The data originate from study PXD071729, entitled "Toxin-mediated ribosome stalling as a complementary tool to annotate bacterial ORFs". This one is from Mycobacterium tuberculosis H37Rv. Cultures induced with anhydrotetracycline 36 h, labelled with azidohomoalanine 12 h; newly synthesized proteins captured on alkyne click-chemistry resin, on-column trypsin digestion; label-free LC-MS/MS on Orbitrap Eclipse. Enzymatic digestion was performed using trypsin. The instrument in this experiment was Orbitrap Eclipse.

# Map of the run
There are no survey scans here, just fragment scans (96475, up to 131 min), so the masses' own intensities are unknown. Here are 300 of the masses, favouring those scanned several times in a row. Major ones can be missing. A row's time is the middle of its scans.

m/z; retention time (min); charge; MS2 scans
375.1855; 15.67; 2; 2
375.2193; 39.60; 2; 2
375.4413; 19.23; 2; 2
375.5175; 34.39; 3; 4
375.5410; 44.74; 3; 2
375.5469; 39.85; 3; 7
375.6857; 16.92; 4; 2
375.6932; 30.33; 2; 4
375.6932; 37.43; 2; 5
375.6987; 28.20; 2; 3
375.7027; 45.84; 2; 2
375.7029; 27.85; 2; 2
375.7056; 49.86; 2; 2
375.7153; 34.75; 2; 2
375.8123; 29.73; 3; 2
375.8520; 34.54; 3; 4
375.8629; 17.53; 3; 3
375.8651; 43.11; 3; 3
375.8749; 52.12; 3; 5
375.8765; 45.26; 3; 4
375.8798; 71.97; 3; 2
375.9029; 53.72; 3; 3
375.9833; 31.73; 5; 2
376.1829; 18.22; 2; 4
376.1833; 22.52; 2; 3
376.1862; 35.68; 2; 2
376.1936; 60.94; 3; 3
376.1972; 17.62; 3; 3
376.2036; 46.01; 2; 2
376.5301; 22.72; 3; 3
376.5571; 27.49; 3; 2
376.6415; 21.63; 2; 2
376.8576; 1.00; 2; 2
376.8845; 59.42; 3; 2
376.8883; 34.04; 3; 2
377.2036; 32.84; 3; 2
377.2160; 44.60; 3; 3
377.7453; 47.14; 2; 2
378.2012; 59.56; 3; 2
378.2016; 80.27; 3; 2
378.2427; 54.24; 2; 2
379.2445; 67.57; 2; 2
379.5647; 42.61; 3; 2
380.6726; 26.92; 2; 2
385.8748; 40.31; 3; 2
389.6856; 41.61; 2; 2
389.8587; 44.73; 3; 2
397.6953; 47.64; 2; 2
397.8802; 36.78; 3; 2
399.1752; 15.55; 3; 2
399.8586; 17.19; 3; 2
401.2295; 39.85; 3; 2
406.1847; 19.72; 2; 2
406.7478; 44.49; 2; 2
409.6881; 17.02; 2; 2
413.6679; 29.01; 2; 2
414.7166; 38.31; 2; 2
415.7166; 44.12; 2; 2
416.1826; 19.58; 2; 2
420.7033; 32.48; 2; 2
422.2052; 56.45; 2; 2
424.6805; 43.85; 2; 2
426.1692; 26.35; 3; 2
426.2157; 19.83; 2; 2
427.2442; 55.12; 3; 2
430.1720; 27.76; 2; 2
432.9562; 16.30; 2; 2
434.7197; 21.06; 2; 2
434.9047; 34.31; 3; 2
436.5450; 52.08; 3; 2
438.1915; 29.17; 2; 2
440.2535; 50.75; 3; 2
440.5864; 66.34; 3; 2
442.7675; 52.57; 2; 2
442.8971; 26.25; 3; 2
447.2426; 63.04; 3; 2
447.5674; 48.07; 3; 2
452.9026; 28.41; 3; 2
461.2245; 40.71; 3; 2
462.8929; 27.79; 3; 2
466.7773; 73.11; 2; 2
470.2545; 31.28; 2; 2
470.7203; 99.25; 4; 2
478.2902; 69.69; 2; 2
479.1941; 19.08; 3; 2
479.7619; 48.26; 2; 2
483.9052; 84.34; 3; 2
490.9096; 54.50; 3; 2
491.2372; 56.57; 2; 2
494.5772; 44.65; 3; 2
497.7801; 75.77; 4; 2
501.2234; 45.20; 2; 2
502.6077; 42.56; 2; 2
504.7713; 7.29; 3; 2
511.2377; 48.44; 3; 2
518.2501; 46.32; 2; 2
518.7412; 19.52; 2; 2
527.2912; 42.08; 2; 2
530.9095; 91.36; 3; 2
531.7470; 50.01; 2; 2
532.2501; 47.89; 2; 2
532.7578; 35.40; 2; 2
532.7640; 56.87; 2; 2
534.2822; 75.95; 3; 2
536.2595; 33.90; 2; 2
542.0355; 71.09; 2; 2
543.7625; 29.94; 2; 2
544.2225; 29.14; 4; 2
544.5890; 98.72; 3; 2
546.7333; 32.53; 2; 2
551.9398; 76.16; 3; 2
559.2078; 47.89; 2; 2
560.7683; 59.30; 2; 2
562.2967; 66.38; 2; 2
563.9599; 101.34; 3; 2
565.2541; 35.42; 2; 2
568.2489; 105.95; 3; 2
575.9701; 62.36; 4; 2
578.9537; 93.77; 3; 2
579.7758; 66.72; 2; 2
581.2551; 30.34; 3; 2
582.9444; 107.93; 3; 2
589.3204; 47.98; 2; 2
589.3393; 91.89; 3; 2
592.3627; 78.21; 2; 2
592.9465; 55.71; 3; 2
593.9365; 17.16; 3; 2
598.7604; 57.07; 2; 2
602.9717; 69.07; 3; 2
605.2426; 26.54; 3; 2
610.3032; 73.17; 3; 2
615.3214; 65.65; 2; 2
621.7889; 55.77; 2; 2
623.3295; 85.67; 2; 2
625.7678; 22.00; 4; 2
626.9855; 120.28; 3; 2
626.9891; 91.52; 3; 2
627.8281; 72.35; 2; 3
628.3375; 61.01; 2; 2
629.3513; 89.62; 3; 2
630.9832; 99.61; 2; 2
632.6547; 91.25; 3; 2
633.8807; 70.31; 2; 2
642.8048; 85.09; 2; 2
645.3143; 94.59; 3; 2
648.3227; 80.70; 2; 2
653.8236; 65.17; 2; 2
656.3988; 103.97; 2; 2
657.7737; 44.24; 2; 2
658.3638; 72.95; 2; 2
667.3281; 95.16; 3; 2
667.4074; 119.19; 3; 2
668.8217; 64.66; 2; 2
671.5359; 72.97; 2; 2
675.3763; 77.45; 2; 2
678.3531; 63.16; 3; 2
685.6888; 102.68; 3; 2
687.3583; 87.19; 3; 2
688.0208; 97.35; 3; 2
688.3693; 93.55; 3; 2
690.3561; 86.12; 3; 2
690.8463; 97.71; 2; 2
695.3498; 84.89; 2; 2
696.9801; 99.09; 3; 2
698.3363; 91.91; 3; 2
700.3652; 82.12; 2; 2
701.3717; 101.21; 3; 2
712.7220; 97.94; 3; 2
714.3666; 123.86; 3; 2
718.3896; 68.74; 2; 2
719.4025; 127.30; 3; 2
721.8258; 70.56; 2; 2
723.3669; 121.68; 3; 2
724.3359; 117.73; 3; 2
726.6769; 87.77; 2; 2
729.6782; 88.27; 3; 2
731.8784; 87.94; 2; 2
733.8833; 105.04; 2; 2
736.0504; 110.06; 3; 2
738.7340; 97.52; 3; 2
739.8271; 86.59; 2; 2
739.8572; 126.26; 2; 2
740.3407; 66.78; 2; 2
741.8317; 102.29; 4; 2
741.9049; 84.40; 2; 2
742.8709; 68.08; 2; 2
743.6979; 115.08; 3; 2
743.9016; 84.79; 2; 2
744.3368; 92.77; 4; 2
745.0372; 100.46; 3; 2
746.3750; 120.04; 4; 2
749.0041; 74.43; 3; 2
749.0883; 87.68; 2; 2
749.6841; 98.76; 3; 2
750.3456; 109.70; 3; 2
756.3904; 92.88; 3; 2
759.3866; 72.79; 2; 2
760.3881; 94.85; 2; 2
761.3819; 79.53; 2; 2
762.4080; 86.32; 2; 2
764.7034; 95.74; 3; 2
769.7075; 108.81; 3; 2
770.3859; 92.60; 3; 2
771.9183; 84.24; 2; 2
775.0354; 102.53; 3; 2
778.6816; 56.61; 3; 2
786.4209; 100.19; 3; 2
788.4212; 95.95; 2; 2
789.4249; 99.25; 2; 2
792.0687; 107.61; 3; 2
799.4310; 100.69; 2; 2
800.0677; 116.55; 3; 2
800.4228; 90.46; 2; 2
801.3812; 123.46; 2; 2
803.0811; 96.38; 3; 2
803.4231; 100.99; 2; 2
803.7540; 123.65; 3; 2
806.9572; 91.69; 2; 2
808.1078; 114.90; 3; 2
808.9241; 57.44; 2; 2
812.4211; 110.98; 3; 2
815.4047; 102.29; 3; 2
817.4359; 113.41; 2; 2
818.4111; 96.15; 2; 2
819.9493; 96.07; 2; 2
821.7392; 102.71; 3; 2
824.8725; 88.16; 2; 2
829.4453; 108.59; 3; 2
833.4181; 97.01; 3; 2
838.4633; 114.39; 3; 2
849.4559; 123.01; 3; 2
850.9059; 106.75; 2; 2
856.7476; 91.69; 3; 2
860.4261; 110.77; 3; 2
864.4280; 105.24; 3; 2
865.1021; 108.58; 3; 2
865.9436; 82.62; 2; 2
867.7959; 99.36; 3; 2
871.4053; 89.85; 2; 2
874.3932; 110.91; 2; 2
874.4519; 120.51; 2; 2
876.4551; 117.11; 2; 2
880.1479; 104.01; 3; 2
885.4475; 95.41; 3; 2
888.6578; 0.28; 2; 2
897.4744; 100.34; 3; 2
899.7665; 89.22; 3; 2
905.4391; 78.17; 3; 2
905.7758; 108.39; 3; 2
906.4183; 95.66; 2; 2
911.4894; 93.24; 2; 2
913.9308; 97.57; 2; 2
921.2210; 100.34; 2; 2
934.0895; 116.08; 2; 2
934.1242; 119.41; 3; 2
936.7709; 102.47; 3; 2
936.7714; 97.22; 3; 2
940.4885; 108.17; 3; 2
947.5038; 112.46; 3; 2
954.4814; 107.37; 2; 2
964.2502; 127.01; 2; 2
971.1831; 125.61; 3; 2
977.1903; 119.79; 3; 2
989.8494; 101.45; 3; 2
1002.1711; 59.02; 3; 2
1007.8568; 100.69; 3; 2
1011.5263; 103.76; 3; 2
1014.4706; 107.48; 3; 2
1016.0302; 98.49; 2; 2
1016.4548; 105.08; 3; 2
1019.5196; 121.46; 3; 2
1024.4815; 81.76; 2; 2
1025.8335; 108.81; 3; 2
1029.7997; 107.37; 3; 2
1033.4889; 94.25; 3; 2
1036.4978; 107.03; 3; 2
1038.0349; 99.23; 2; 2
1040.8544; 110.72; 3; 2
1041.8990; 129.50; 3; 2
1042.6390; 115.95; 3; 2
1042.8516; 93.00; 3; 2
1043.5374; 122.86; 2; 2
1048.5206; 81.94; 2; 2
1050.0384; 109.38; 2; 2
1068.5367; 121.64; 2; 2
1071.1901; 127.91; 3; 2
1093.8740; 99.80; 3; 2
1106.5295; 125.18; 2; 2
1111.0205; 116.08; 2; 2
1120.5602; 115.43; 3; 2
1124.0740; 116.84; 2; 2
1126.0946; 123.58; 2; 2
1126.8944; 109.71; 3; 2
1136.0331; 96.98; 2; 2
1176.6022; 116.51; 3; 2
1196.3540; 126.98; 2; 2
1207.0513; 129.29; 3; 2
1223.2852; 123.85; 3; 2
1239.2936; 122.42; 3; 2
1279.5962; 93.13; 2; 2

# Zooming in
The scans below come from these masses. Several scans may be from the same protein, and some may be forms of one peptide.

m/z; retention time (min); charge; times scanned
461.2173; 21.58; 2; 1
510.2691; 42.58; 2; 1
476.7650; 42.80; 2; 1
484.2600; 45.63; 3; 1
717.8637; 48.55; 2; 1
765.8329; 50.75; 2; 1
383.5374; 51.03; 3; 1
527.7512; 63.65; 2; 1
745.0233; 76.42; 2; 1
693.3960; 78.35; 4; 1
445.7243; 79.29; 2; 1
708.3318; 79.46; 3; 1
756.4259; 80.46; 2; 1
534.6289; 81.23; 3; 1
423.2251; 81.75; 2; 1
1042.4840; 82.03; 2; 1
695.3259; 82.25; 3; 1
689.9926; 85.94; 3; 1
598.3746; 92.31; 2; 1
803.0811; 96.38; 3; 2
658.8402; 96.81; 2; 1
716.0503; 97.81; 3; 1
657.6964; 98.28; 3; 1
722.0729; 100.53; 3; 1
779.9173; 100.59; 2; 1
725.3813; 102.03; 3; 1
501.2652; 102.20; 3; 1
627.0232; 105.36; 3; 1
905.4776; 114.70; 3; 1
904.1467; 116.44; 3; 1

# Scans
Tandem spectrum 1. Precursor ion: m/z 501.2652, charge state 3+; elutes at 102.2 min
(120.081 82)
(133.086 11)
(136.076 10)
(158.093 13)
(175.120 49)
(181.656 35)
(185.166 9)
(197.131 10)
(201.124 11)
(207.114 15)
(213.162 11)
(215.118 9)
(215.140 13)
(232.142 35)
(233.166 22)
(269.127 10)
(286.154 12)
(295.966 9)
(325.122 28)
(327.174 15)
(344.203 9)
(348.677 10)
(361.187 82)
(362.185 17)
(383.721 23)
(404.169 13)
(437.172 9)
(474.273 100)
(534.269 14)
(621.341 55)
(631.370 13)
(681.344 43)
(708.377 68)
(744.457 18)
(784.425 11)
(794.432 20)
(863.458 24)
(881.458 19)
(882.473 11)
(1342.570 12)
Fragment ions: 175.120 y1, 232.142 y2, 361.187 y3, 474.273 y4, 621.341 y5, 708.377 y6, 534.269 b5, 681.344 b6, 794.432 b7, 881.458 b8, 158.093 y1-NH3, 215.118 y2-NH3, 863.458 b8-H2O, 201.124 int(LS), 120.081 imm. F
Proposed peptides:
- LGPHEFLSFIEGR [99%]
Protein: Conserved protein (Rv2410c, P71733)

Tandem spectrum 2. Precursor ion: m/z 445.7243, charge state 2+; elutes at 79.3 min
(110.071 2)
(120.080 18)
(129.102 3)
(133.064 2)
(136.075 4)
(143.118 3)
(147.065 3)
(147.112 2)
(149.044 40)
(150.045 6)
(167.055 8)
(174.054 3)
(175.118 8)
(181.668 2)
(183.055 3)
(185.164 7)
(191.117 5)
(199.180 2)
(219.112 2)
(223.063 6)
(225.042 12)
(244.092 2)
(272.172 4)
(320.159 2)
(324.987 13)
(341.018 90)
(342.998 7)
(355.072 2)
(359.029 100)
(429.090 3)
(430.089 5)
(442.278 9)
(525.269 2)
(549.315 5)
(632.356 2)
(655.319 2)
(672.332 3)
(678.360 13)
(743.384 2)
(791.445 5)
Fragment ions: 147.112 y1, 525.269 y4, 672.332 y5, 219.112 b2, 129.102 y1-H2O, 320.159 y2-NH3, 191.117 a2, 120.080 imm. F
Proposed peptides:
- FAFTSW(+3.99)K [40%]
Protein: Conserved protein (Rv3038c, I6YAZ1), if the peptide is right

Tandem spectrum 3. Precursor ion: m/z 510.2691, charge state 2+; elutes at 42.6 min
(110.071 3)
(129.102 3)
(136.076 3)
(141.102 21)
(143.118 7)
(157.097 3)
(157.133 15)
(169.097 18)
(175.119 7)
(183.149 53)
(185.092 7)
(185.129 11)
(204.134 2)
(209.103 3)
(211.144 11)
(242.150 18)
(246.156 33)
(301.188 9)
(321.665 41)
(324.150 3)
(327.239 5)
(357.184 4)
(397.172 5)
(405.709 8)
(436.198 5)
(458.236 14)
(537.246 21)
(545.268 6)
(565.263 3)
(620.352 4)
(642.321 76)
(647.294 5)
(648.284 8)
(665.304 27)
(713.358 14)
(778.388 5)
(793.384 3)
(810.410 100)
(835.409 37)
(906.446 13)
Fragment ions: 175.119 y1, 436.198 y3, 537.246 y4, 665.304 y5, 778.388 y6, 835.409 y7, 906.446 y8, 185.129 b2, 242.150 b3, 647.294 y5-H2O, 648.284 y5-NH3, 324.150 y5-H2O++, 157.133 a2
Proposed peptides:
- LAGLQTTC(+57.02)R [99%]
Protein: Conserved protein (Rv2410c, P71733)
Looks chimeric with: PIPAPSPDAR [z=2] - 211.144 b2, 246.156 y2, 458.236 y4, 545.268 y5, 642.321 y6, 713.358 y7, 810.410 y8

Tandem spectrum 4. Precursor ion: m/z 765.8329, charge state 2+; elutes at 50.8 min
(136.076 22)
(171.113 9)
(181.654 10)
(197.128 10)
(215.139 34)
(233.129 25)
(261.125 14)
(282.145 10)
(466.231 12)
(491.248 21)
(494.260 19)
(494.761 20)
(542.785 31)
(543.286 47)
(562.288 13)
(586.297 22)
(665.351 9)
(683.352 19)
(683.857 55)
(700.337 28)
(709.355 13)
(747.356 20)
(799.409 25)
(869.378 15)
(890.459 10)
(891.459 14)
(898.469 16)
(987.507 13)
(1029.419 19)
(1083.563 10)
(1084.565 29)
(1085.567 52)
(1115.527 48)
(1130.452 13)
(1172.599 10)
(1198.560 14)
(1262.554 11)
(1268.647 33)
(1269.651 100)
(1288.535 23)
Fragment ions: 491.248 y4, 562.288 y5, 709.355 y6, 869.378 y7, 1029.419 y8, 1130.452 y9, 1288.535 y11, 282.145 b3-H2O, 215.139 a2
Proposed peptides:
- EIGTTC(+57.02)C(+57.02)FATQDK [99%]
Protein: Cadmium-induced protein CadI (cadI, P9WIR5)
Looks chimeric with: VAVM(+15.99)GC(+57.02)VVNGPGEAR [z=2] - 171.113 b2, 586.297 y6, 700.337 y7, 799.409 y8, 1115.527 y11

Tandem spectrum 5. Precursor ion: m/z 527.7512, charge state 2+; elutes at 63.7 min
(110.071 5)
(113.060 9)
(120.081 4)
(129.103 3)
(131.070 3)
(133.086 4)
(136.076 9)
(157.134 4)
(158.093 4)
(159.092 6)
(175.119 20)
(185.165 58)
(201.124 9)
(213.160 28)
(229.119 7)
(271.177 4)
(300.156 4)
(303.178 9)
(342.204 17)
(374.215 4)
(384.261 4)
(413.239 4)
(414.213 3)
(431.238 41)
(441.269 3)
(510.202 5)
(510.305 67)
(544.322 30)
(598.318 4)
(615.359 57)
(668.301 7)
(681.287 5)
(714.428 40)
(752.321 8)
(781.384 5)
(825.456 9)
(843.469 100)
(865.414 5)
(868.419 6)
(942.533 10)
Fragment ions: 175.119 y1, 303.178 y2, 668.301 y5, 781.384 y6, 868.419 y7, 752.321 b6, 158.093 y1-NH3, 136.076 imm. Y, 159.092 imm. W
Proposed peptides:
- WSISYDQR [90%]
Protein: Conserved protein (Rv3038c, I6YAZ1)
Looks chimeric with: LVEVALGAGAR [z=2] - 213.160 b2, 342.204 b3, 374.215 y4, 431.238 y5, 441.269 b4, 544.322 y6, 615.359 y7, 714.428 y8, 843.469 y9, 942.533 y10

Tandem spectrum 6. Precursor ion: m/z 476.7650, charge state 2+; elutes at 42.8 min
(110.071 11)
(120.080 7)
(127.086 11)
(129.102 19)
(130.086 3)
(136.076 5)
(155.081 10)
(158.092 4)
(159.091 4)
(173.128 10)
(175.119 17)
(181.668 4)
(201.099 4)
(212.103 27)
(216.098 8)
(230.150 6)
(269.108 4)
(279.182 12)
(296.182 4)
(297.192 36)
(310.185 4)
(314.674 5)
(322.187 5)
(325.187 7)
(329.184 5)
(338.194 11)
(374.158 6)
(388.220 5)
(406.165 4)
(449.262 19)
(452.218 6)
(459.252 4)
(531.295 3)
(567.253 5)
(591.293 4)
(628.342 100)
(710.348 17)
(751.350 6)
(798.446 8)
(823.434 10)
Fragment ions: 175.119 y1, 628.342 y5, 314.674 y5++, 798.446 y7, 155.081 b2, 212.103 b3, 325.187 b4, 158.092 y1-NH3, 127.086 a2, 297.192 a4
Proposed peptides:
- GPGIPVQER [99%]
Protein: Signal transduction histidine-protein kinase/phosphatase MprB (mprB, P9WGL1)

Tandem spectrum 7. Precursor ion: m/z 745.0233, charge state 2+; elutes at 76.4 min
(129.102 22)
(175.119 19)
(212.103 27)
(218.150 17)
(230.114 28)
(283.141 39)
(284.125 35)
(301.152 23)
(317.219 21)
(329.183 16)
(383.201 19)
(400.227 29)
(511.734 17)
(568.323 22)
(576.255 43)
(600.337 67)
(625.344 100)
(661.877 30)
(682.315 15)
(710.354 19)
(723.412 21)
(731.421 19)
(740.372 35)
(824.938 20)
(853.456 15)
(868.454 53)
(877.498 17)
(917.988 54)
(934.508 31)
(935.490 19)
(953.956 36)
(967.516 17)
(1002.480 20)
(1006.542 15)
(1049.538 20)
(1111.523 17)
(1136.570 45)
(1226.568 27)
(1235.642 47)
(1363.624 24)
Fragment ions: none made
Proposed peptides: unassigned

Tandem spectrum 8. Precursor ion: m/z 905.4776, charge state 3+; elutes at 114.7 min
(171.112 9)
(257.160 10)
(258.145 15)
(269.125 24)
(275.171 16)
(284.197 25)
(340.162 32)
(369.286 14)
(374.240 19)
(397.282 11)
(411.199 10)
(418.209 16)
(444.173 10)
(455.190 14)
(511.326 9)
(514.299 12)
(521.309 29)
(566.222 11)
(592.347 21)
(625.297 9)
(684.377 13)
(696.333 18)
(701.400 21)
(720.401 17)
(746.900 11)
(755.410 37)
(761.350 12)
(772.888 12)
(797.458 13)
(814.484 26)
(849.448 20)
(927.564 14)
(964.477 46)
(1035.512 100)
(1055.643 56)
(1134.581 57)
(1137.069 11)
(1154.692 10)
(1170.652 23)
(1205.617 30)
Fragment ions: 275.171 y2, 374.240 y3, 521.309 y4, 592.347 y5, 720.401 y6, 849.448 y7, 964.477 y8, 1035.512 y9, 1134.581 y10, 1205.617 y11, 772.888 y15++, 171.112 b2, 284.197 b3, 397.282 b4, 511.326 b5, 701.400 b6, 814.484 b7, 927.564 b8, 1170.652 b10, 257.160 y2-H2O, 258.145 y2-NH3, 684.377 b6-NH3, 797.458 b7-NH3, 369.286 a4, 269.125 int(PGN), 340.162 int(PGNA), 411.199 int(PGNAA), 418.209 int(INW(+3.99)), 444.173 int(ADEQ)
Proposed peptides:
- IGLINW(+3.99)LIQDPGNAAVADEQAFVQK [90%]
Protein: Conserved protein (Rv2172c, O53506)

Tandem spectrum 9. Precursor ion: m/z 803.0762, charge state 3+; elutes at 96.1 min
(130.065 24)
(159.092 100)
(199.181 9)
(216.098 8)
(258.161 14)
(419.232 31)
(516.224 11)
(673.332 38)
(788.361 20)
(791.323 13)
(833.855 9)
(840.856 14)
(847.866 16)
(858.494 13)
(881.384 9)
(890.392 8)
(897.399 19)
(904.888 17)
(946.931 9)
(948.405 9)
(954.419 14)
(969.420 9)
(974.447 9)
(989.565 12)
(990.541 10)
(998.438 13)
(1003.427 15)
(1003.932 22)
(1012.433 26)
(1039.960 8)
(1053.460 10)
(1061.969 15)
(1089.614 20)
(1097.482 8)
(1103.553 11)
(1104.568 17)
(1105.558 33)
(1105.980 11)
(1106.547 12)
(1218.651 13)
Fragment ions: 673.332 y6, 788.361 y7, 974.447 y9, 989.565 b9, 858.494 b8-H2O, 199.181 a2
Proposed peptides:
- ILDVAVHQLLEDSSVDPDQASR [60%]
Protein: Conserved protein (Rv2410c, P71733), if the peptide is right

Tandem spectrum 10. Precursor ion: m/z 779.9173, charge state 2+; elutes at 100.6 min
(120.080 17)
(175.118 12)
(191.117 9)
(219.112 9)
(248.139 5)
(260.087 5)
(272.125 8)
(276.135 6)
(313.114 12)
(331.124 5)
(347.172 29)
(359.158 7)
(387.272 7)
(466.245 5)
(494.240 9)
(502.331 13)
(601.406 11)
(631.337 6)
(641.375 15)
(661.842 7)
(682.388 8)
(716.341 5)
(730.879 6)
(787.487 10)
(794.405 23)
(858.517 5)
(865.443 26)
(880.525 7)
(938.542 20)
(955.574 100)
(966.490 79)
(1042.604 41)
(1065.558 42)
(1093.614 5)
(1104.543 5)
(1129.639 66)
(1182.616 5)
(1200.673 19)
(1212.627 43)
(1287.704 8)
Fragment ions: 175.118 y1, 502.331 y4, 601.406 y5, 787.487 y6, 858.517 y7, 955.574 y8, 1042.604 y9, 1129.639 y10, 1200.673 y11, 1287.704 y12, 272.125 b3, 359.158 b4, 938.542 y8-NH3, 260.087 int(GDS), 331.124 int(GDSA)
Proposed peptides:
- VGDSASSPAWVTLLR [99%]
Protein: Conserved protein (Rv2410c, P71733)
Looks chimeric with: FAQFVTAYEDIVR [z=2] - 219.112 b2, 347.172 b3, 387.272 y3, 494.240 b4, 631.337 y5, 794.405 y6, 865.443 y7, 966.490 y8, 1065.558 y9, 1212.627 y10

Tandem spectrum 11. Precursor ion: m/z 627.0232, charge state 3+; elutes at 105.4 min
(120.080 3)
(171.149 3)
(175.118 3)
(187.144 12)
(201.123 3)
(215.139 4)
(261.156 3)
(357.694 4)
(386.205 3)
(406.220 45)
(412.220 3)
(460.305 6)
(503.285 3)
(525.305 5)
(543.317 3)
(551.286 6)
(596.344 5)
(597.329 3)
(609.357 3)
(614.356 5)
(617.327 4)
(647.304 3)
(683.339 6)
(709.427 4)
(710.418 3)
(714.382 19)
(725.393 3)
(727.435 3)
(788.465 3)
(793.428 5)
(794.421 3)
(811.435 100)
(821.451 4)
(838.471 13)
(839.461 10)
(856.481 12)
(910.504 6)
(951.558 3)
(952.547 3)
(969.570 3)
Fragment ions: 261.156 y3, 503.285 y5, 617.327 y6, 714.382 y7, 357.694 y7++, 811.435 y8, 406.220 y8++, 910.504 y9, 215.139 b2, 543.317 b5, 614.356 b6, 727.435 b7, 856.481 b8, 969.570 b9, 793.428 y8-H2O, 412.220 b4-H2O, 525.305 b5-H2O, 596.344 b6-H2O, 597.329 b6-NH3, 709.427 b7-H2O, 710.418 b7-NH3, 838.471 b8-H2O, 839.461 b8-NH3, 951.558 b9-H2O, 952.547 b9-NH3, 187.144 a2, 551.286 int(PPNLE)
Proposed peptides:
- TLNTIALELVPPNLEGGK [99%]
Protein: Conserved protein (Rv2172c, O53506)

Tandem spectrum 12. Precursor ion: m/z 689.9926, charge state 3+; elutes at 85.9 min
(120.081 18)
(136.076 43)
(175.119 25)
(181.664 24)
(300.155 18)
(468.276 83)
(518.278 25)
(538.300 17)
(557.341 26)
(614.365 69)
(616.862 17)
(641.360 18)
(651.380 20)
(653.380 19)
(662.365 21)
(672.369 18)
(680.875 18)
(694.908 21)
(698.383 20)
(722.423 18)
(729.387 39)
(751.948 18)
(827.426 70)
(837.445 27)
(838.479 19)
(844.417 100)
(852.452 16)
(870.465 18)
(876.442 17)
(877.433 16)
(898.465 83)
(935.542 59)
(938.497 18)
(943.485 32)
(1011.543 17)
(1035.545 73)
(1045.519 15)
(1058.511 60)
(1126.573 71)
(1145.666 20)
Fragment ions: 175.119 y1, 538.300 y4, 651.380 y5, 722.423 y6, 837.445 y7, 938.497 y8, 1035.545 y9, 518.278 y9++, 300.155 int(DAL), 136.076 imm. Y
Proposed peptides:
- TMQDGEGSGVAPTDALSLYR [90%]
Protein: Conserved protein (Rv2172c, O53506)

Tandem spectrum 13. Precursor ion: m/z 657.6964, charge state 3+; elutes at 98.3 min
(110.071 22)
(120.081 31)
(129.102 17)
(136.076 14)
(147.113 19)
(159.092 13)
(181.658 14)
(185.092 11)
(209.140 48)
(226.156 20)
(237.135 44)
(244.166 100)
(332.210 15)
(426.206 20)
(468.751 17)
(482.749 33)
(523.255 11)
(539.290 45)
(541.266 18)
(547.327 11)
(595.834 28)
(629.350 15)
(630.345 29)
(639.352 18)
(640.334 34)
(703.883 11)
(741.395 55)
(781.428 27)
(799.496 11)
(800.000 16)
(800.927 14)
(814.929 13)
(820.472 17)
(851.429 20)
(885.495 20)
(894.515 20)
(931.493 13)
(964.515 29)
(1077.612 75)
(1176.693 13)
Fragment ions: 147.113 y1, 244.166 y2, 547.327 y5, 781.428 y7, 894.515 y8, 820.472 y14++, 426.206 b7++, 482.749 b8++, 539.290 b9++, 595.834 b10++, 639.352 b11++, 741.395 b13++, 814.929 b14++, 129.102 y1-H2O, 226.156 y2-H2O, 185.092 b2-H2O, 630.345 b11-H2O++, 703.883 b12-H2O++, 110.071 imm. H, 120.081 imm. F
Proposed peptides:
- TTEHRPEILLSFGFVPK [99%]
Protein: Conserved protein (Rv2172c, O53506)

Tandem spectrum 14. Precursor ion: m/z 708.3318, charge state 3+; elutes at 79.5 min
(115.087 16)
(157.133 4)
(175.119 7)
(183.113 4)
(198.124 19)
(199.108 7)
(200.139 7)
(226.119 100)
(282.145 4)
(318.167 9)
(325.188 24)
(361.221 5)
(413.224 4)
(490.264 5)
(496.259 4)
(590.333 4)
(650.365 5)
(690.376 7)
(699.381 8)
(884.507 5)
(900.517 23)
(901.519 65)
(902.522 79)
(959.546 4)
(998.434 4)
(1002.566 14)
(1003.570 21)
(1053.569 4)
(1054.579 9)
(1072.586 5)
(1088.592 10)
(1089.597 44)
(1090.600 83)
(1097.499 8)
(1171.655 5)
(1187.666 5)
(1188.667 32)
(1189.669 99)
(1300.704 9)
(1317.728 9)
Fragment ions: 157.133 a2
Proposed peptides:
- LAQVLYHDWEAENYDEK [60%]
Protein: Conserved protein (Rv3038c, I6YAZ1), if the peptide is right

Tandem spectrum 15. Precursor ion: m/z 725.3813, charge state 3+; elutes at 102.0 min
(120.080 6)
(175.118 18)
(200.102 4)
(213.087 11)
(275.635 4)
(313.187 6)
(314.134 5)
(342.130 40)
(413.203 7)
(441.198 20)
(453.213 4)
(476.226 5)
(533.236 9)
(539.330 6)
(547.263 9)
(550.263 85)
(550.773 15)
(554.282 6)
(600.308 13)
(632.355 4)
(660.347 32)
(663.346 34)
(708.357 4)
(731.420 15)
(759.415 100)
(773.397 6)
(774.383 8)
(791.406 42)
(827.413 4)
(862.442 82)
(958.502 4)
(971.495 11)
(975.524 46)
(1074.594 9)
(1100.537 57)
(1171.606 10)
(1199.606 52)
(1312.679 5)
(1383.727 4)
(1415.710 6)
Fragment ions: 175.118 y1, 453.213 y3, 550.263 y4, 275.635 y4++, 663.346 y5, 791.406 y6, 862.442 y7, 975.524 y8, 1074.594 y9, 1415.710 y12, 708.357 y12++, 476.226 b4, 547.263 b5, 660.347 b6, 759.415 b7, 971.495 b9, 1100.537 b10, 550.773 b10++, 1199.606 b11, 600.308 b11++, 1312.679 b12, 1383.727 b13, 533.236 y4-NH3, 773.397 y6-H2O, 774.383 y6-NH3, 958.502 y8-NH3, 632.355 a6, 731.420 a7, 1171.606 a11, 200.102 int(AQ), 213.087 int(PD), 313.187 int(IAQ), 342.130 int(PDE), 441.198 int(VPDE), 554.282 int(PDEVI), 120.080 imm. F
Proposed peptides:
- GRFDAIVPDEVIAQLPYDR [99%]
Protein: Conserved protein (Rv3038c, I6YAZ1)

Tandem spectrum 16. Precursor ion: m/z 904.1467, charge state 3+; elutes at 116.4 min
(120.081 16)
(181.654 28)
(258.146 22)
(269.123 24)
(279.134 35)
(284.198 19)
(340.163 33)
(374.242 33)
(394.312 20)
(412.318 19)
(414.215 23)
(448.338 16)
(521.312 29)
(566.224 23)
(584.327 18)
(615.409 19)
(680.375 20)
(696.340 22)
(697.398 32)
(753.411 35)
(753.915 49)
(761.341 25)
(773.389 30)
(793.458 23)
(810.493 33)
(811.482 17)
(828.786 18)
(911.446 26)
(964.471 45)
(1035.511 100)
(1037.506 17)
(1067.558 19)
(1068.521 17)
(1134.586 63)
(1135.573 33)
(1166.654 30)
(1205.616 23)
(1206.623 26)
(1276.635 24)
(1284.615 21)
Relative to scan 8, the neutral mass is about 3.99 Da lighter. Shared peaks include scan 8's b3, y3, y4, y8, y9, y10 and y11. Moved by the same mass: scan 8's b6 to 697.398, b7 to 810.493, b10 to 1166.654.
Fragment ions: 374.242 y3, 521.312 y4, 964.471 y8, 1035.511 y9, 1134.586 y10, 1205.616 y11, 1276.635 y12, 284.198 b3, 697.398 b6, 810.493 b7, 1166.654 b10, 258.146 y2-NH3, 680.375 b6-NH3, 793.458 b7-NH3, 269.123 int(PGN), 340.163 int(PGNA), 414.215 int(INW), 120.081 imm. F, 1206.623 y11 13C
Proposed peptides:
- IGLINWLIQDPGNAAVADEQAFVQK [90%]
Protein: Conserved protein (Rv2172c, O53506)

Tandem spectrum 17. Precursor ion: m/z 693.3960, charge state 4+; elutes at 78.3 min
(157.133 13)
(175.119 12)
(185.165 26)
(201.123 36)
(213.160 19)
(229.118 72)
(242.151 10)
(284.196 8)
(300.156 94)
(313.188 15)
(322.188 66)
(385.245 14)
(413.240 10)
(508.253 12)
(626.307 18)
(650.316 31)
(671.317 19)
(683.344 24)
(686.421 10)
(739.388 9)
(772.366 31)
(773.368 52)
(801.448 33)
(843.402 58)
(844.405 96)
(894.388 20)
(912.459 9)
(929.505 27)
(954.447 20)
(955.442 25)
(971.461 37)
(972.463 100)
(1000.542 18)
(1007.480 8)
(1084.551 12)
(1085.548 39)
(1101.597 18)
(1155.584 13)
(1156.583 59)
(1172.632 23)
Fragment ions: none made
Proposed peptides: unidentified
Part of the spectrum fits: VEALQATYADFR [z=2] - 175.119 y1, 229.118 b2, 300.156 b3, 322.188 y2, 413.240 b4, 508.253 y4, 671.317 y5, 772.366 y6, 843.402 y7, 971.461 y8, 1155.584 y10

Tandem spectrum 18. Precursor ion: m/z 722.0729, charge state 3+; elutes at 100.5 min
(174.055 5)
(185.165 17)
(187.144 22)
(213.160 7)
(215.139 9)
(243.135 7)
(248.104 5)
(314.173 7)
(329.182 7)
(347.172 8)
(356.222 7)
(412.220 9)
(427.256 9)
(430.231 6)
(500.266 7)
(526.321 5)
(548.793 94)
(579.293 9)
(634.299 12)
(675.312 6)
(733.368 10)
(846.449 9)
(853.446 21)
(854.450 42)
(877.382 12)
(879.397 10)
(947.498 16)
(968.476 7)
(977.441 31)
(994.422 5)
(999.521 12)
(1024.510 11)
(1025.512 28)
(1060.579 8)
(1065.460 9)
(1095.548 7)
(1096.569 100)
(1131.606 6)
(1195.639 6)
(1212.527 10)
Against scan 11, the neutral mass is about 285.15 Da heavier. Recurring here: that scan's b2. Moved by the same mass, divided by the ion's charge: scan 11's y7 to 999.521 (y9 here), y7++ to 500.266 (y9++ here), y8 to 1096.569 (y10 here), y8++ to 548.793 (y10++ here), y9 to 1195.639 (y11 here).
Fragment ions: 999.521 y9, 500.266 y9++, 1096.569 y10, 548.793 y10++, 1195.639 y11, 215.139 b2, 329.182 b3, 430.231 b4, 412.220 b4-H2O, 187.144 a2, 243.135 int(LE), 314.173 int(ALE), 427.256 int(IALE)
Proposed peptides:
- TLNTIALELVPPNLEGGKER [90%]
Protein: Conserved protein (Rv2172c, O53506)
Looks chimeric with: IVSLGAFEHFADGAGDAGFER [z=3] - 213.160 b2, 579.293 y5, 879.397 y9, 994.422 y10, 1065.460 y11, 1212.527 y12

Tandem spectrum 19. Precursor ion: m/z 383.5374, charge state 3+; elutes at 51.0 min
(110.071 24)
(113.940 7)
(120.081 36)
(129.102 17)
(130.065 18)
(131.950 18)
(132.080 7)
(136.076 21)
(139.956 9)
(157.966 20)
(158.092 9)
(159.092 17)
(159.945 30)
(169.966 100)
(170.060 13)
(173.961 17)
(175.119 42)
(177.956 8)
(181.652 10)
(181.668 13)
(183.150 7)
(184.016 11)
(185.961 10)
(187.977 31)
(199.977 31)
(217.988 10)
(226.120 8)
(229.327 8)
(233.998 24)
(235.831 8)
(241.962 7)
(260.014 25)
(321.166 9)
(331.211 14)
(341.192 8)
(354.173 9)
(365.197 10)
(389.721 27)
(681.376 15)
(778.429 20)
Fragment ions: 175.119 y1, 331.211 y3, 681.376 y7, 341.192 y7++, 778.429 y8, 389.721 y8++, 158.092 y1-NH3, 110.071 imm. H, 159.092 imm. W
Proposed peptides:
- WSPPGGHVGVR [90%]
Protein: Signal transduction histidine-protein kinase/phosphatase MprB (mprB, P9WGL1)

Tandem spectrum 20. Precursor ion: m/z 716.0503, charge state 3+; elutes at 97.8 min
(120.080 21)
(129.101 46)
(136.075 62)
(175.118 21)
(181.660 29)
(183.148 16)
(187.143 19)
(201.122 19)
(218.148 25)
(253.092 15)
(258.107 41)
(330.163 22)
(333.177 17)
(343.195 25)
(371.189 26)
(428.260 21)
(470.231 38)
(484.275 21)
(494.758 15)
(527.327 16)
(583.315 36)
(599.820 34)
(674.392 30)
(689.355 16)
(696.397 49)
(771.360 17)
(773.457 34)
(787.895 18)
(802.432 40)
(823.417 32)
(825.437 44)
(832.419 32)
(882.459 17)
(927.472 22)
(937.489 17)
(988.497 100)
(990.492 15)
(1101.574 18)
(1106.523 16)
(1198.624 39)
Fragment ions: 175.118 y1, 428.260 y4, 527.327 y5, 674.392 y6, 773.457 y7, 484.275 b4, 927.472 b9, 823.417 y16-NH3++, 120.080 imm. F
Proposed peptides:
- RLVDLSDAGM(+15.99)EGIVFVGVPR [90%]
Protein: Conserved protein (Rv2172c, O53506)
Looks chimeric with: AADILKDESYKVTGTAPIYEILHDAK [z=4] - 218.148 y2, 258.107 b3, 333.177 y3, 371.189 b4, 470.231 y4, 583.315 y5, 696.397 y6, 825.437 y7, 988.497 y8, 1106.523 b10

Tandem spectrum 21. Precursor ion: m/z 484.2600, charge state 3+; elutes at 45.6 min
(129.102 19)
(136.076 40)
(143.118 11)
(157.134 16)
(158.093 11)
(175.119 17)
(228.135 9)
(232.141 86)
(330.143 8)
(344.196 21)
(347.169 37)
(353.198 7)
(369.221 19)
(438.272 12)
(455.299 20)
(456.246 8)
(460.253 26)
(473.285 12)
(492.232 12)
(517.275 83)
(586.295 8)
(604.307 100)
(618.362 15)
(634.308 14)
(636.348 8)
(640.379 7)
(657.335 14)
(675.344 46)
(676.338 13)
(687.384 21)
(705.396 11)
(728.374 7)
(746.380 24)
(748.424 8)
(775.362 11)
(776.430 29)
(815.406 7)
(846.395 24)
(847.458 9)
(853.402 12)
Fragment ions: 175.119 y1, 232.141 y2, 347.169 y3, 460.253 y4, 517.275 y5, 604.307 y6, 675.344 y7, 746.380 y8, 455.299 b4, 618.362 b5, 705.396 b6, 353.198 b6++, 776.430 b7, 158.093 y1-NH3, 330.143 y3-NH3, 586.295 y6-H2O, 657.335 y7-H2O, 728.374 y8-H2O, 815.406 y9-H2O, 438.272 b4-NH3, 687.384 b6-H2O, 344.196 b6-H2O++, 228.135 int(VQ), 136.076 imm. Y
Proposed peptides:
- KVVQYSAASGLDGR [99%]
Protein: Conserved protein (Rv2172c, O53506)

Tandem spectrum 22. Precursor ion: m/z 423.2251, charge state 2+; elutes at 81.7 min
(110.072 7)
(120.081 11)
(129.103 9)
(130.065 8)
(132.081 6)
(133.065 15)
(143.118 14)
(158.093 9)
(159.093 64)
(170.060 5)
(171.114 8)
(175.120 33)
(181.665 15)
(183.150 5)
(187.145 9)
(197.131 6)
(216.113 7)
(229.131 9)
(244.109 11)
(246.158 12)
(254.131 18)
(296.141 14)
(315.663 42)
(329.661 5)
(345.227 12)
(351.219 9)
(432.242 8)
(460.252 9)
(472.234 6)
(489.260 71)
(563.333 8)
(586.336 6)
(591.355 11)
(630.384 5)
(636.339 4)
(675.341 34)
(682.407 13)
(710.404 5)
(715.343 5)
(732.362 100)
Fragment ions: 175.120 y1, 246.158 y2, 432.242 y3, 489.260 y4, 675.341 y5, 732.362 y6, 171.114 b2, 158.093 y1-NH3, 229.131 y2-NH3, 472.234 y4-NH3, 329.661 y5-NH3++, 715.343 y6-NH3, 143.118 a2, 216.113 int(GW-CO), 244.109 int(GW), 159.093 imm. W
Proposed peptides:
- LGWGWAR [99%]
Protein: Conserved protein (Rv3038c, I6YAZ1)

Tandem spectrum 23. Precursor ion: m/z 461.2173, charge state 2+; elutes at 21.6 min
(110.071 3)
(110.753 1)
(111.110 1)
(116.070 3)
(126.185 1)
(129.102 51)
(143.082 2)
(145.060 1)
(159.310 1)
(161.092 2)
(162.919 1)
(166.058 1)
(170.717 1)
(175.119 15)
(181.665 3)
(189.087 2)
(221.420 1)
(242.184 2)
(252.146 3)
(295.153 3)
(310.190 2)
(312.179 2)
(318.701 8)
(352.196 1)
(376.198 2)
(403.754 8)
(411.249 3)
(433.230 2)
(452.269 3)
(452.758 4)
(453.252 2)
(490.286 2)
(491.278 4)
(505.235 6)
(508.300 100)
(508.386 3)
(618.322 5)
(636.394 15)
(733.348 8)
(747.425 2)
Fragment ions: 175.119 y1, 376.198 y3, 505.235 y4, 618.322 y5, 733.348 y6, 189.087 b2, 161.092 a2
Proposed peptides:
- STDIENSR [90%]
Protein: Signal transduction histidine-protein kinase/phosphatase MprB (mprB, P9WGL1)

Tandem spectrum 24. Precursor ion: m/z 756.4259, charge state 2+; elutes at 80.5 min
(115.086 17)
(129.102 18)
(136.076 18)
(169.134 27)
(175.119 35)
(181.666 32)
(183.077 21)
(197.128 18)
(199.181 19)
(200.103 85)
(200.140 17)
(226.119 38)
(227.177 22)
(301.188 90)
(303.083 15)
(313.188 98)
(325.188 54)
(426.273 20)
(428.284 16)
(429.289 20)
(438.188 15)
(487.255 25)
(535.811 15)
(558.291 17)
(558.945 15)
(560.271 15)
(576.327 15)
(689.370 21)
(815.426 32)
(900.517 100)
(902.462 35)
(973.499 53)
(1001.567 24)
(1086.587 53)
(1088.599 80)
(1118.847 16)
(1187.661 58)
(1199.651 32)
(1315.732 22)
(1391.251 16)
Fragment ions: 301.188 y3, 487.255 y5, 558.291 y6, 815.426 y9, 902.462 y10, 973.499 y11, 1086.587 y12, 200.103 b2, 313.188 b3, 426.273 b4, 129.102 y1-H2O, 183.077 b2-NH3, 199.181 int(LL-CO), 227.177 int(LL)
Proposed peptides:
- AQLLIASGSLAADPGK [99%]
Protein: Signal transduction histidine-protein kinase/phosphatase MprB (mprB, P9WGL1)

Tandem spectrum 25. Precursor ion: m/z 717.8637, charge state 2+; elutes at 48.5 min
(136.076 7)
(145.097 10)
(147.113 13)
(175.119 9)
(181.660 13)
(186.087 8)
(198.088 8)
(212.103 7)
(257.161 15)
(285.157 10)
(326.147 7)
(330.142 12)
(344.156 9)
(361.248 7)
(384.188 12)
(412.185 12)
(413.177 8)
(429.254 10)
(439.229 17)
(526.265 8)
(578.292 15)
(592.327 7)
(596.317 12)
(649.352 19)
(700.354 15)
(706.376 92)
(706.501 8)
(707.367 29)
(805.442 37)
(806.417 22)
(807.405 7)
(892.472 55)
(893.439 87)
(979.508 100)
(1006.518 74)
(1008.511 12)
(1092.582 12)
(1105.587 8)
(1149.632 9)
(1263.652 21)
Fragment ions: 175.119 y1, 578.292 y5, 893.439 y8, 1006.518 y9, 1105.587 y10, 330.142 b4, 198.088 b3-H2O, 412.185 b5-NH3, 285.157 int(ANV)
Proposed peptides:
- GSANVISVESQSTR [90%]
Protein: Signal transduction histidine-protein kinase/phosphatase MprB (mprB, P9WGL1)

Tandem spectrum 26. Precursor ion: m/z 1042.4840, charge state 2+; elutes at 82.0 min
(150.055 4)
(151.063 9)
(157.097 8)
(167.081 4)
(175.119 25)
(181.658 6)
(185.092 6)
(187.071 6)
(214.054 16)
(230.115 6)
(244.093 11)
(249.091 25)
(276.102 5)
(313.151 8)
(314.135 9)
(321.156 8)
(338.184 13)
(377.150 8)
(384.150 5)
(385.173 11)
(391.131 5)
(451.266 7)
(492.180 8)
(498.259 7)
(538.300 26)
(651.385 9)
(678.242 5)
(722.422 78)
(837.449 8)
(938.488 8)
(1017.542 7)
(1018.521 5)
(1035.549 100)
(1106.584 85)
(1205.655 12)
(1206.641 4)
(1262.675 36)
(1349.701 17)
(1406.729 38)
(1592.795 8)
Relative to scan 12, the neutral mass is about 16.00 Da heavier. The peaks in common include that scan's y1, y4, y5, y6, y7, y8 and y9.
Fragment ions: 175.119 y1, 338.184 y2, 451.266 y3, 538.300 y4, 651.385 y5, 722.422 y6, 837.449 y7, 938.488 y8, 1035.549 y9, 1106.584 y10, 1205.655 y11, 1262.675 y12, 1349.701 y13, 1406.729 y14, 1592.795 y16, 249.091 b2, 377.150 b3, 492.180 b4, 678.242 b6, 321.156 y2-NH3, 1017.542 y9-H2O, 1018.521 y9-NH3, 185.092 b2-CH4SO, 313.151 b3-CH4SO, 157.097 int(GV), 187.071 int(GE), 244.093 int(QD), 276.102 int(M(+15.99)Q), 314.135 int(PTD), 385.173 int(APTD), 391.131 int(M(+15.99)QD), 498.259 int(PTDAL)
Proposed peptides:
- TM(+15.99)QDGEGSGVAPTDALSLYR [99%]
Protein: Conserved protein (Rv2172c, O53506)

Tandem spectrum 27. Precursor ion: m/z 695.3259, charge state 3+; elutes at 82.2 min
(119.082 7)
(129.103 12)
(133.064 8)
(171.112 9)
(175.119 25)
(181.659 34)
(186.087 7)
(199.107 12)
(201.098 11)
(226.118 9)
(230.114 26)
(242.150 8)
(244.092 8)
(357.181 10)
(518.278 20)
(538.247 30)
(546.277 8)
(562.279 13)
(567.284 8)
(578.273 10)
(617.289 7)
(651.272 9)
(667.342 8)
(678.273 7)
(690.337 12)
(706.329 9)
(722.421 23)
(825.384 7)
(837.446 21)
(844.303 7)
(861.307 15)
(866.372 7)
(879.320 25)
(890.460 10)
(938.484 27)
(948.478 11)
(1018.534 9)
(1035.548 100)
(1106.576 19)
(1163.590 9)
Same neutral mass as scan 26, at another charge and at about the same time. Shared peaks include scan 26's y1, y6, y7, y9 and y10.
Fragment ions: 175.119 y1, 722.421 y6, 837.446 y7, 1035.548 y9, 518.278 y9++, 1106.576 y10, 879.320 b9, 861.307 b9-H2O, 171.112 int(VA), 199.107 int(PT), 244.092 int(QD)
Proposed peptides:
- TM(+15.99)QDGEGSGVAPTDALSLYR [90%]
Protein: Conserved protein (Rv2172c, O53506)

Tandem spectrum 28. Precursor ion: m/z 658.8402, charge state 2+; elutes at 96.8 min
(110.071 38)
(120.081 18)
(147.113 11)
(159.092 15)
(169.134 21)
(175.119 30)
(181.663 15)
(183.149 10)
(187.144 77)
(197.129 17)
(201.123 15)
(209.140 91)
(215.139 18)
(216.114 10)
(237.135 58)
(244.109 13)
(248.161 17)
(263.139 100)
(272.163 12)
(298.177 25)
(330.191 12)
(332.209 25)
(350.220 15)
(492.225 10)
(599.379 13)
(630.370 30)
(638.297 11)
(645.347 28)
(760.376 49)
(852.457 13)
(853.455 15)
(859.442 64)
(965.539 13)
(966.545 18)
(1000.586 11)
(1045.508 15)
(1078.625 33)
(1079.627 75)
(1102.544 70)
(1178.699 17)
Fragment ions: 175.119 y1, 645.347 y5, 760.376 y6, 859.442 y7, 1102.544 y9, 215.139 b2, 272.163 b3, 197.129 b2-H2O, 187.144 a2, 159.092 imm. W
Proposed peptides:
- TLGWVDANVWR [99%]
Protein: Conserved protein (Rv3038c, I6YAZ1)

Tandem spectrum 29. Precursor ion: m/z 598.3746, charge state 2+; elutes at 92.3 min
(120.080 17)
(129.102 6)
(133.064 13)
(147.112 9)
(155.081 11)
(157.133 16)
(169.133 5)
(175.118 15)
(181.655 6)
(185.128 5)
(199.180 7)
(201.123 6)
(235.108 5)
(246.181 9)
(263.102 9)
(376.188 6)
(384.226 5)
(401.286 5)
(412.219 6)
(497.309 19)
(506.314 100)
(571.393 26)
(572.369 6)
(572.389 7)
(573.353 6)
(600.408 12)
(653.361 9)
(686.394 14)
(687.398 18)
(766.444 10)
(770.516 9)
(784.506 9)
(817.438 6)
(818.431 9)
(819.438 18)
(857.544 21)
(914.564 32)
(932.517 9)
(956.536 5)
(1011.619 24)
Fragment ions: 147.112 y1, 246.181 y2, 600.408 y6, 770.516 y8, 857.544 y9, 914.564 y10, 1011.619 y11, 506.314 y11++, 185.128 b2, 653.361 b8, 766.444 b9, 129.102 y1-H2O, 497.309 y11-H2O++, 157.133 a2, 155.081 int(PG), 412.219 int(PGSGL)
Proposed peptides:
- ALPGSGLGLAIVK [99%]
Protein: Signal transduction histidine-protein kinase/phosphatase MprB (mprB, P9WGL1)

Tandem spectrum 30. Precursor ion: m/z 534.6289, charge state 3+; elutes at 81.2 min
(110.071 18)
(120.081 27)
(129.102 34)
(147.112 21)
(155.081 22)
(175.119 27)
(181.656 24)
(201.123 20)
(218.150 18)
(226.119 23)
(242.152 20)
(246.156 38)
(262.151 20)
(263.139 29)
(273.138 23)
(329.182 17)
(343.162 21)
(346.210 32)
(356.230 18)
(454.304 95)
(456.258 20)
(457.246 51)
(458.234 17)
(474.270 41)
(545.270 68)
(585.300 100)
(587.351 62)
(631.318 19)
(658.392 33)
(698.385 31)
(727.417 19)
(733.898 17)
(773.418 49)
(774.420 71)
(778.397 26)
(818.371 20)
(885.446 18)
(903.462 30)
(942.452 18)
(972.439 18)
Fragment ions: 147.112 y1, 454.304 y4, 631.318 b6, 778.397 b7, 129.102 y1-H2O, 120.081 imm. F
Proposed peptides:
- KPGYANFAIADPPLK [90%]
Protein: Cadmium-induced protein CadI (cadI, P9WIR5)
Looks chimeric with: NKLNDLEDALQQAK [z=3] - 218.150 y2, 346.210 y3, 356.230 b3, 474.270 y4, 585.300 b5, 587.351 y5, 658.392 y6, 698.385 b6, 773.418 y7, 942.452 b8

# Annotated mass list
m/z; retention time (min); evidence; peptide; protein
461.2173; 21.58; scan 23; STDIENSR; mprB
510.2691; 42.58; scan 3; LAGLQTTC(+57.02)R; Conserved protein (P71733)
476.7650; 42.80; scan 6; GPGIPVQER; mprB
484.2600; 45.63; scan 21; KVVQYSAASGLDGR; Conserved protein (O53506)
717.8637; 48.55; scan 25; GSANVISVESQSTR; mprB
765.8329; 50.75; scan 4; EIGTTC(+57.02)C(+57.02)FATQDK; cadI
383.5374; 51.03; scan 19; WSPPGGHVGVR; mprB
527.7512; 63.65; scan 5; WSISYDQR; Conserved protein (I6YAZ1)
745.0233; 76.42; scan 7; unknown; -
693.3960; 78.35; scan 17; unknown; -
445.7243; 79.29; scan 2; FAFTSW(+3.99)K (only a guess); Conserved protein (I6YAZ1), if the peptide is right
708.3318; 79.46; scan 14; LAQVLYHDWEAENYDEK (uncertain); Conserved protein (I6YAZ1), if the peptide is right
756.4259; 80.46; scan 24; AQLLIASGSLAADPGK; mprB
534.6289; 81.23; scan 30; KPGYANFAIADPPLK; cadI
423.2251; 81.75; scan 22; LGWGWAR; Conserved protein (I6YAZ1)
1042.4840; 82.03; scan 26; TM(+15.99)QDGEGSGVAPTDALSLYR; Conserved protein (O53506)
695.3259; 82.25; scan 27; TM(+15.99)QDGEGSGVAPTDALSLYR; Conserved protein (O53506)
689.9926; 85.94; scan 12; TMQDGEGSGVAPTDALSLYR; Conserved protein (O53506)
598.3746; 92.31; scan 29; ALPGSGLGLAIVK; mprB
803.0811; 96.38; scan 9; ILDVAVHQLLEDSSVDPDQASR (uncertain); Conserved protein (P71733), if the peptide is right
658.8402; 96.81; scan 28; TLGWVDANVWR; Conserved protein (I6YAZ1)
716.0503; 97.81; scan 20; RLVDLSDAGM(+15.99)EGIVFVGVPR; Conserved protein (O53506)
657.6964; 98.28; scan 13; TTEHRPEILLSFGFVPK; Conserved protein (O53506)
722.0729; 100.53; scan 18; TLNTIALELVPPNLEGGKER; Conserved protein (O53506)
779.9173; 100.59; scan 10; VGDSASSPAWVTLLR; Conserved protein (P71733)
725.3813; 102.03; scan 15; GRFDAIVPDEVIAQLPYDR; Conserved protein (I6YAZ1)
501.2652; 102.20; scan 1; LGPHEFLSFIEGR; Conserved protein (P71733)
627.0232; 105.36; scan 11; TLNTIALELVPPNLEGGK; Conserved protein (O53506)
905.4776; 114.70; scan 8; IGLINW(+3.99)LIQDPGNAAVADEQAFVQK; Conserved protein (O53506)
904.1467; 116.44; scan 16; IGLINWLIQDPGNAAVADEQAFVQK; Conserved protein (O53506)

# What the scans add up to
- Scans 1, 3 and 10: 3 peptides of Conserved protein (Rv2410c, P71733). These scans cover residues 125-137, 178-192 and 282-290 of its 325 residues. Scan 9 may belong here too.
- Scans 4 and 30: 2 peptides of Cadmium-induced protein CadI (cadI, P9WIR5). These scans cover residues 32-46 and 89-101 of its 152 residues.
- Scans 5, 15, 22 and 28: 4 peptides of Conserved protein (Rv3038c, I6YAZ1). These scans cover residues 48-55, 62-80, 284-290 and 298-308 of its 327 residues. Scans 2 and 14 may belong here too.
- Scans 6, 19, 23, 24, 25 and 29: 6 peptides of Signal transduction histidine-protein kinase/phosphatase MprB (mprB, P9WGL1). These scans cover residues 63-78, 370-380, 397-405, 420-432 and 481-502 of its 504 residues.
- Scans 8, 11, 12, 13, 16, 18, 20, 21, 26 and 27: 7 peptides of Conserved protein (Rv2172c, O53506). These scans cover residues 2-21, 28-41, 100-139, 191-207 and 212-236 of its 301 residues.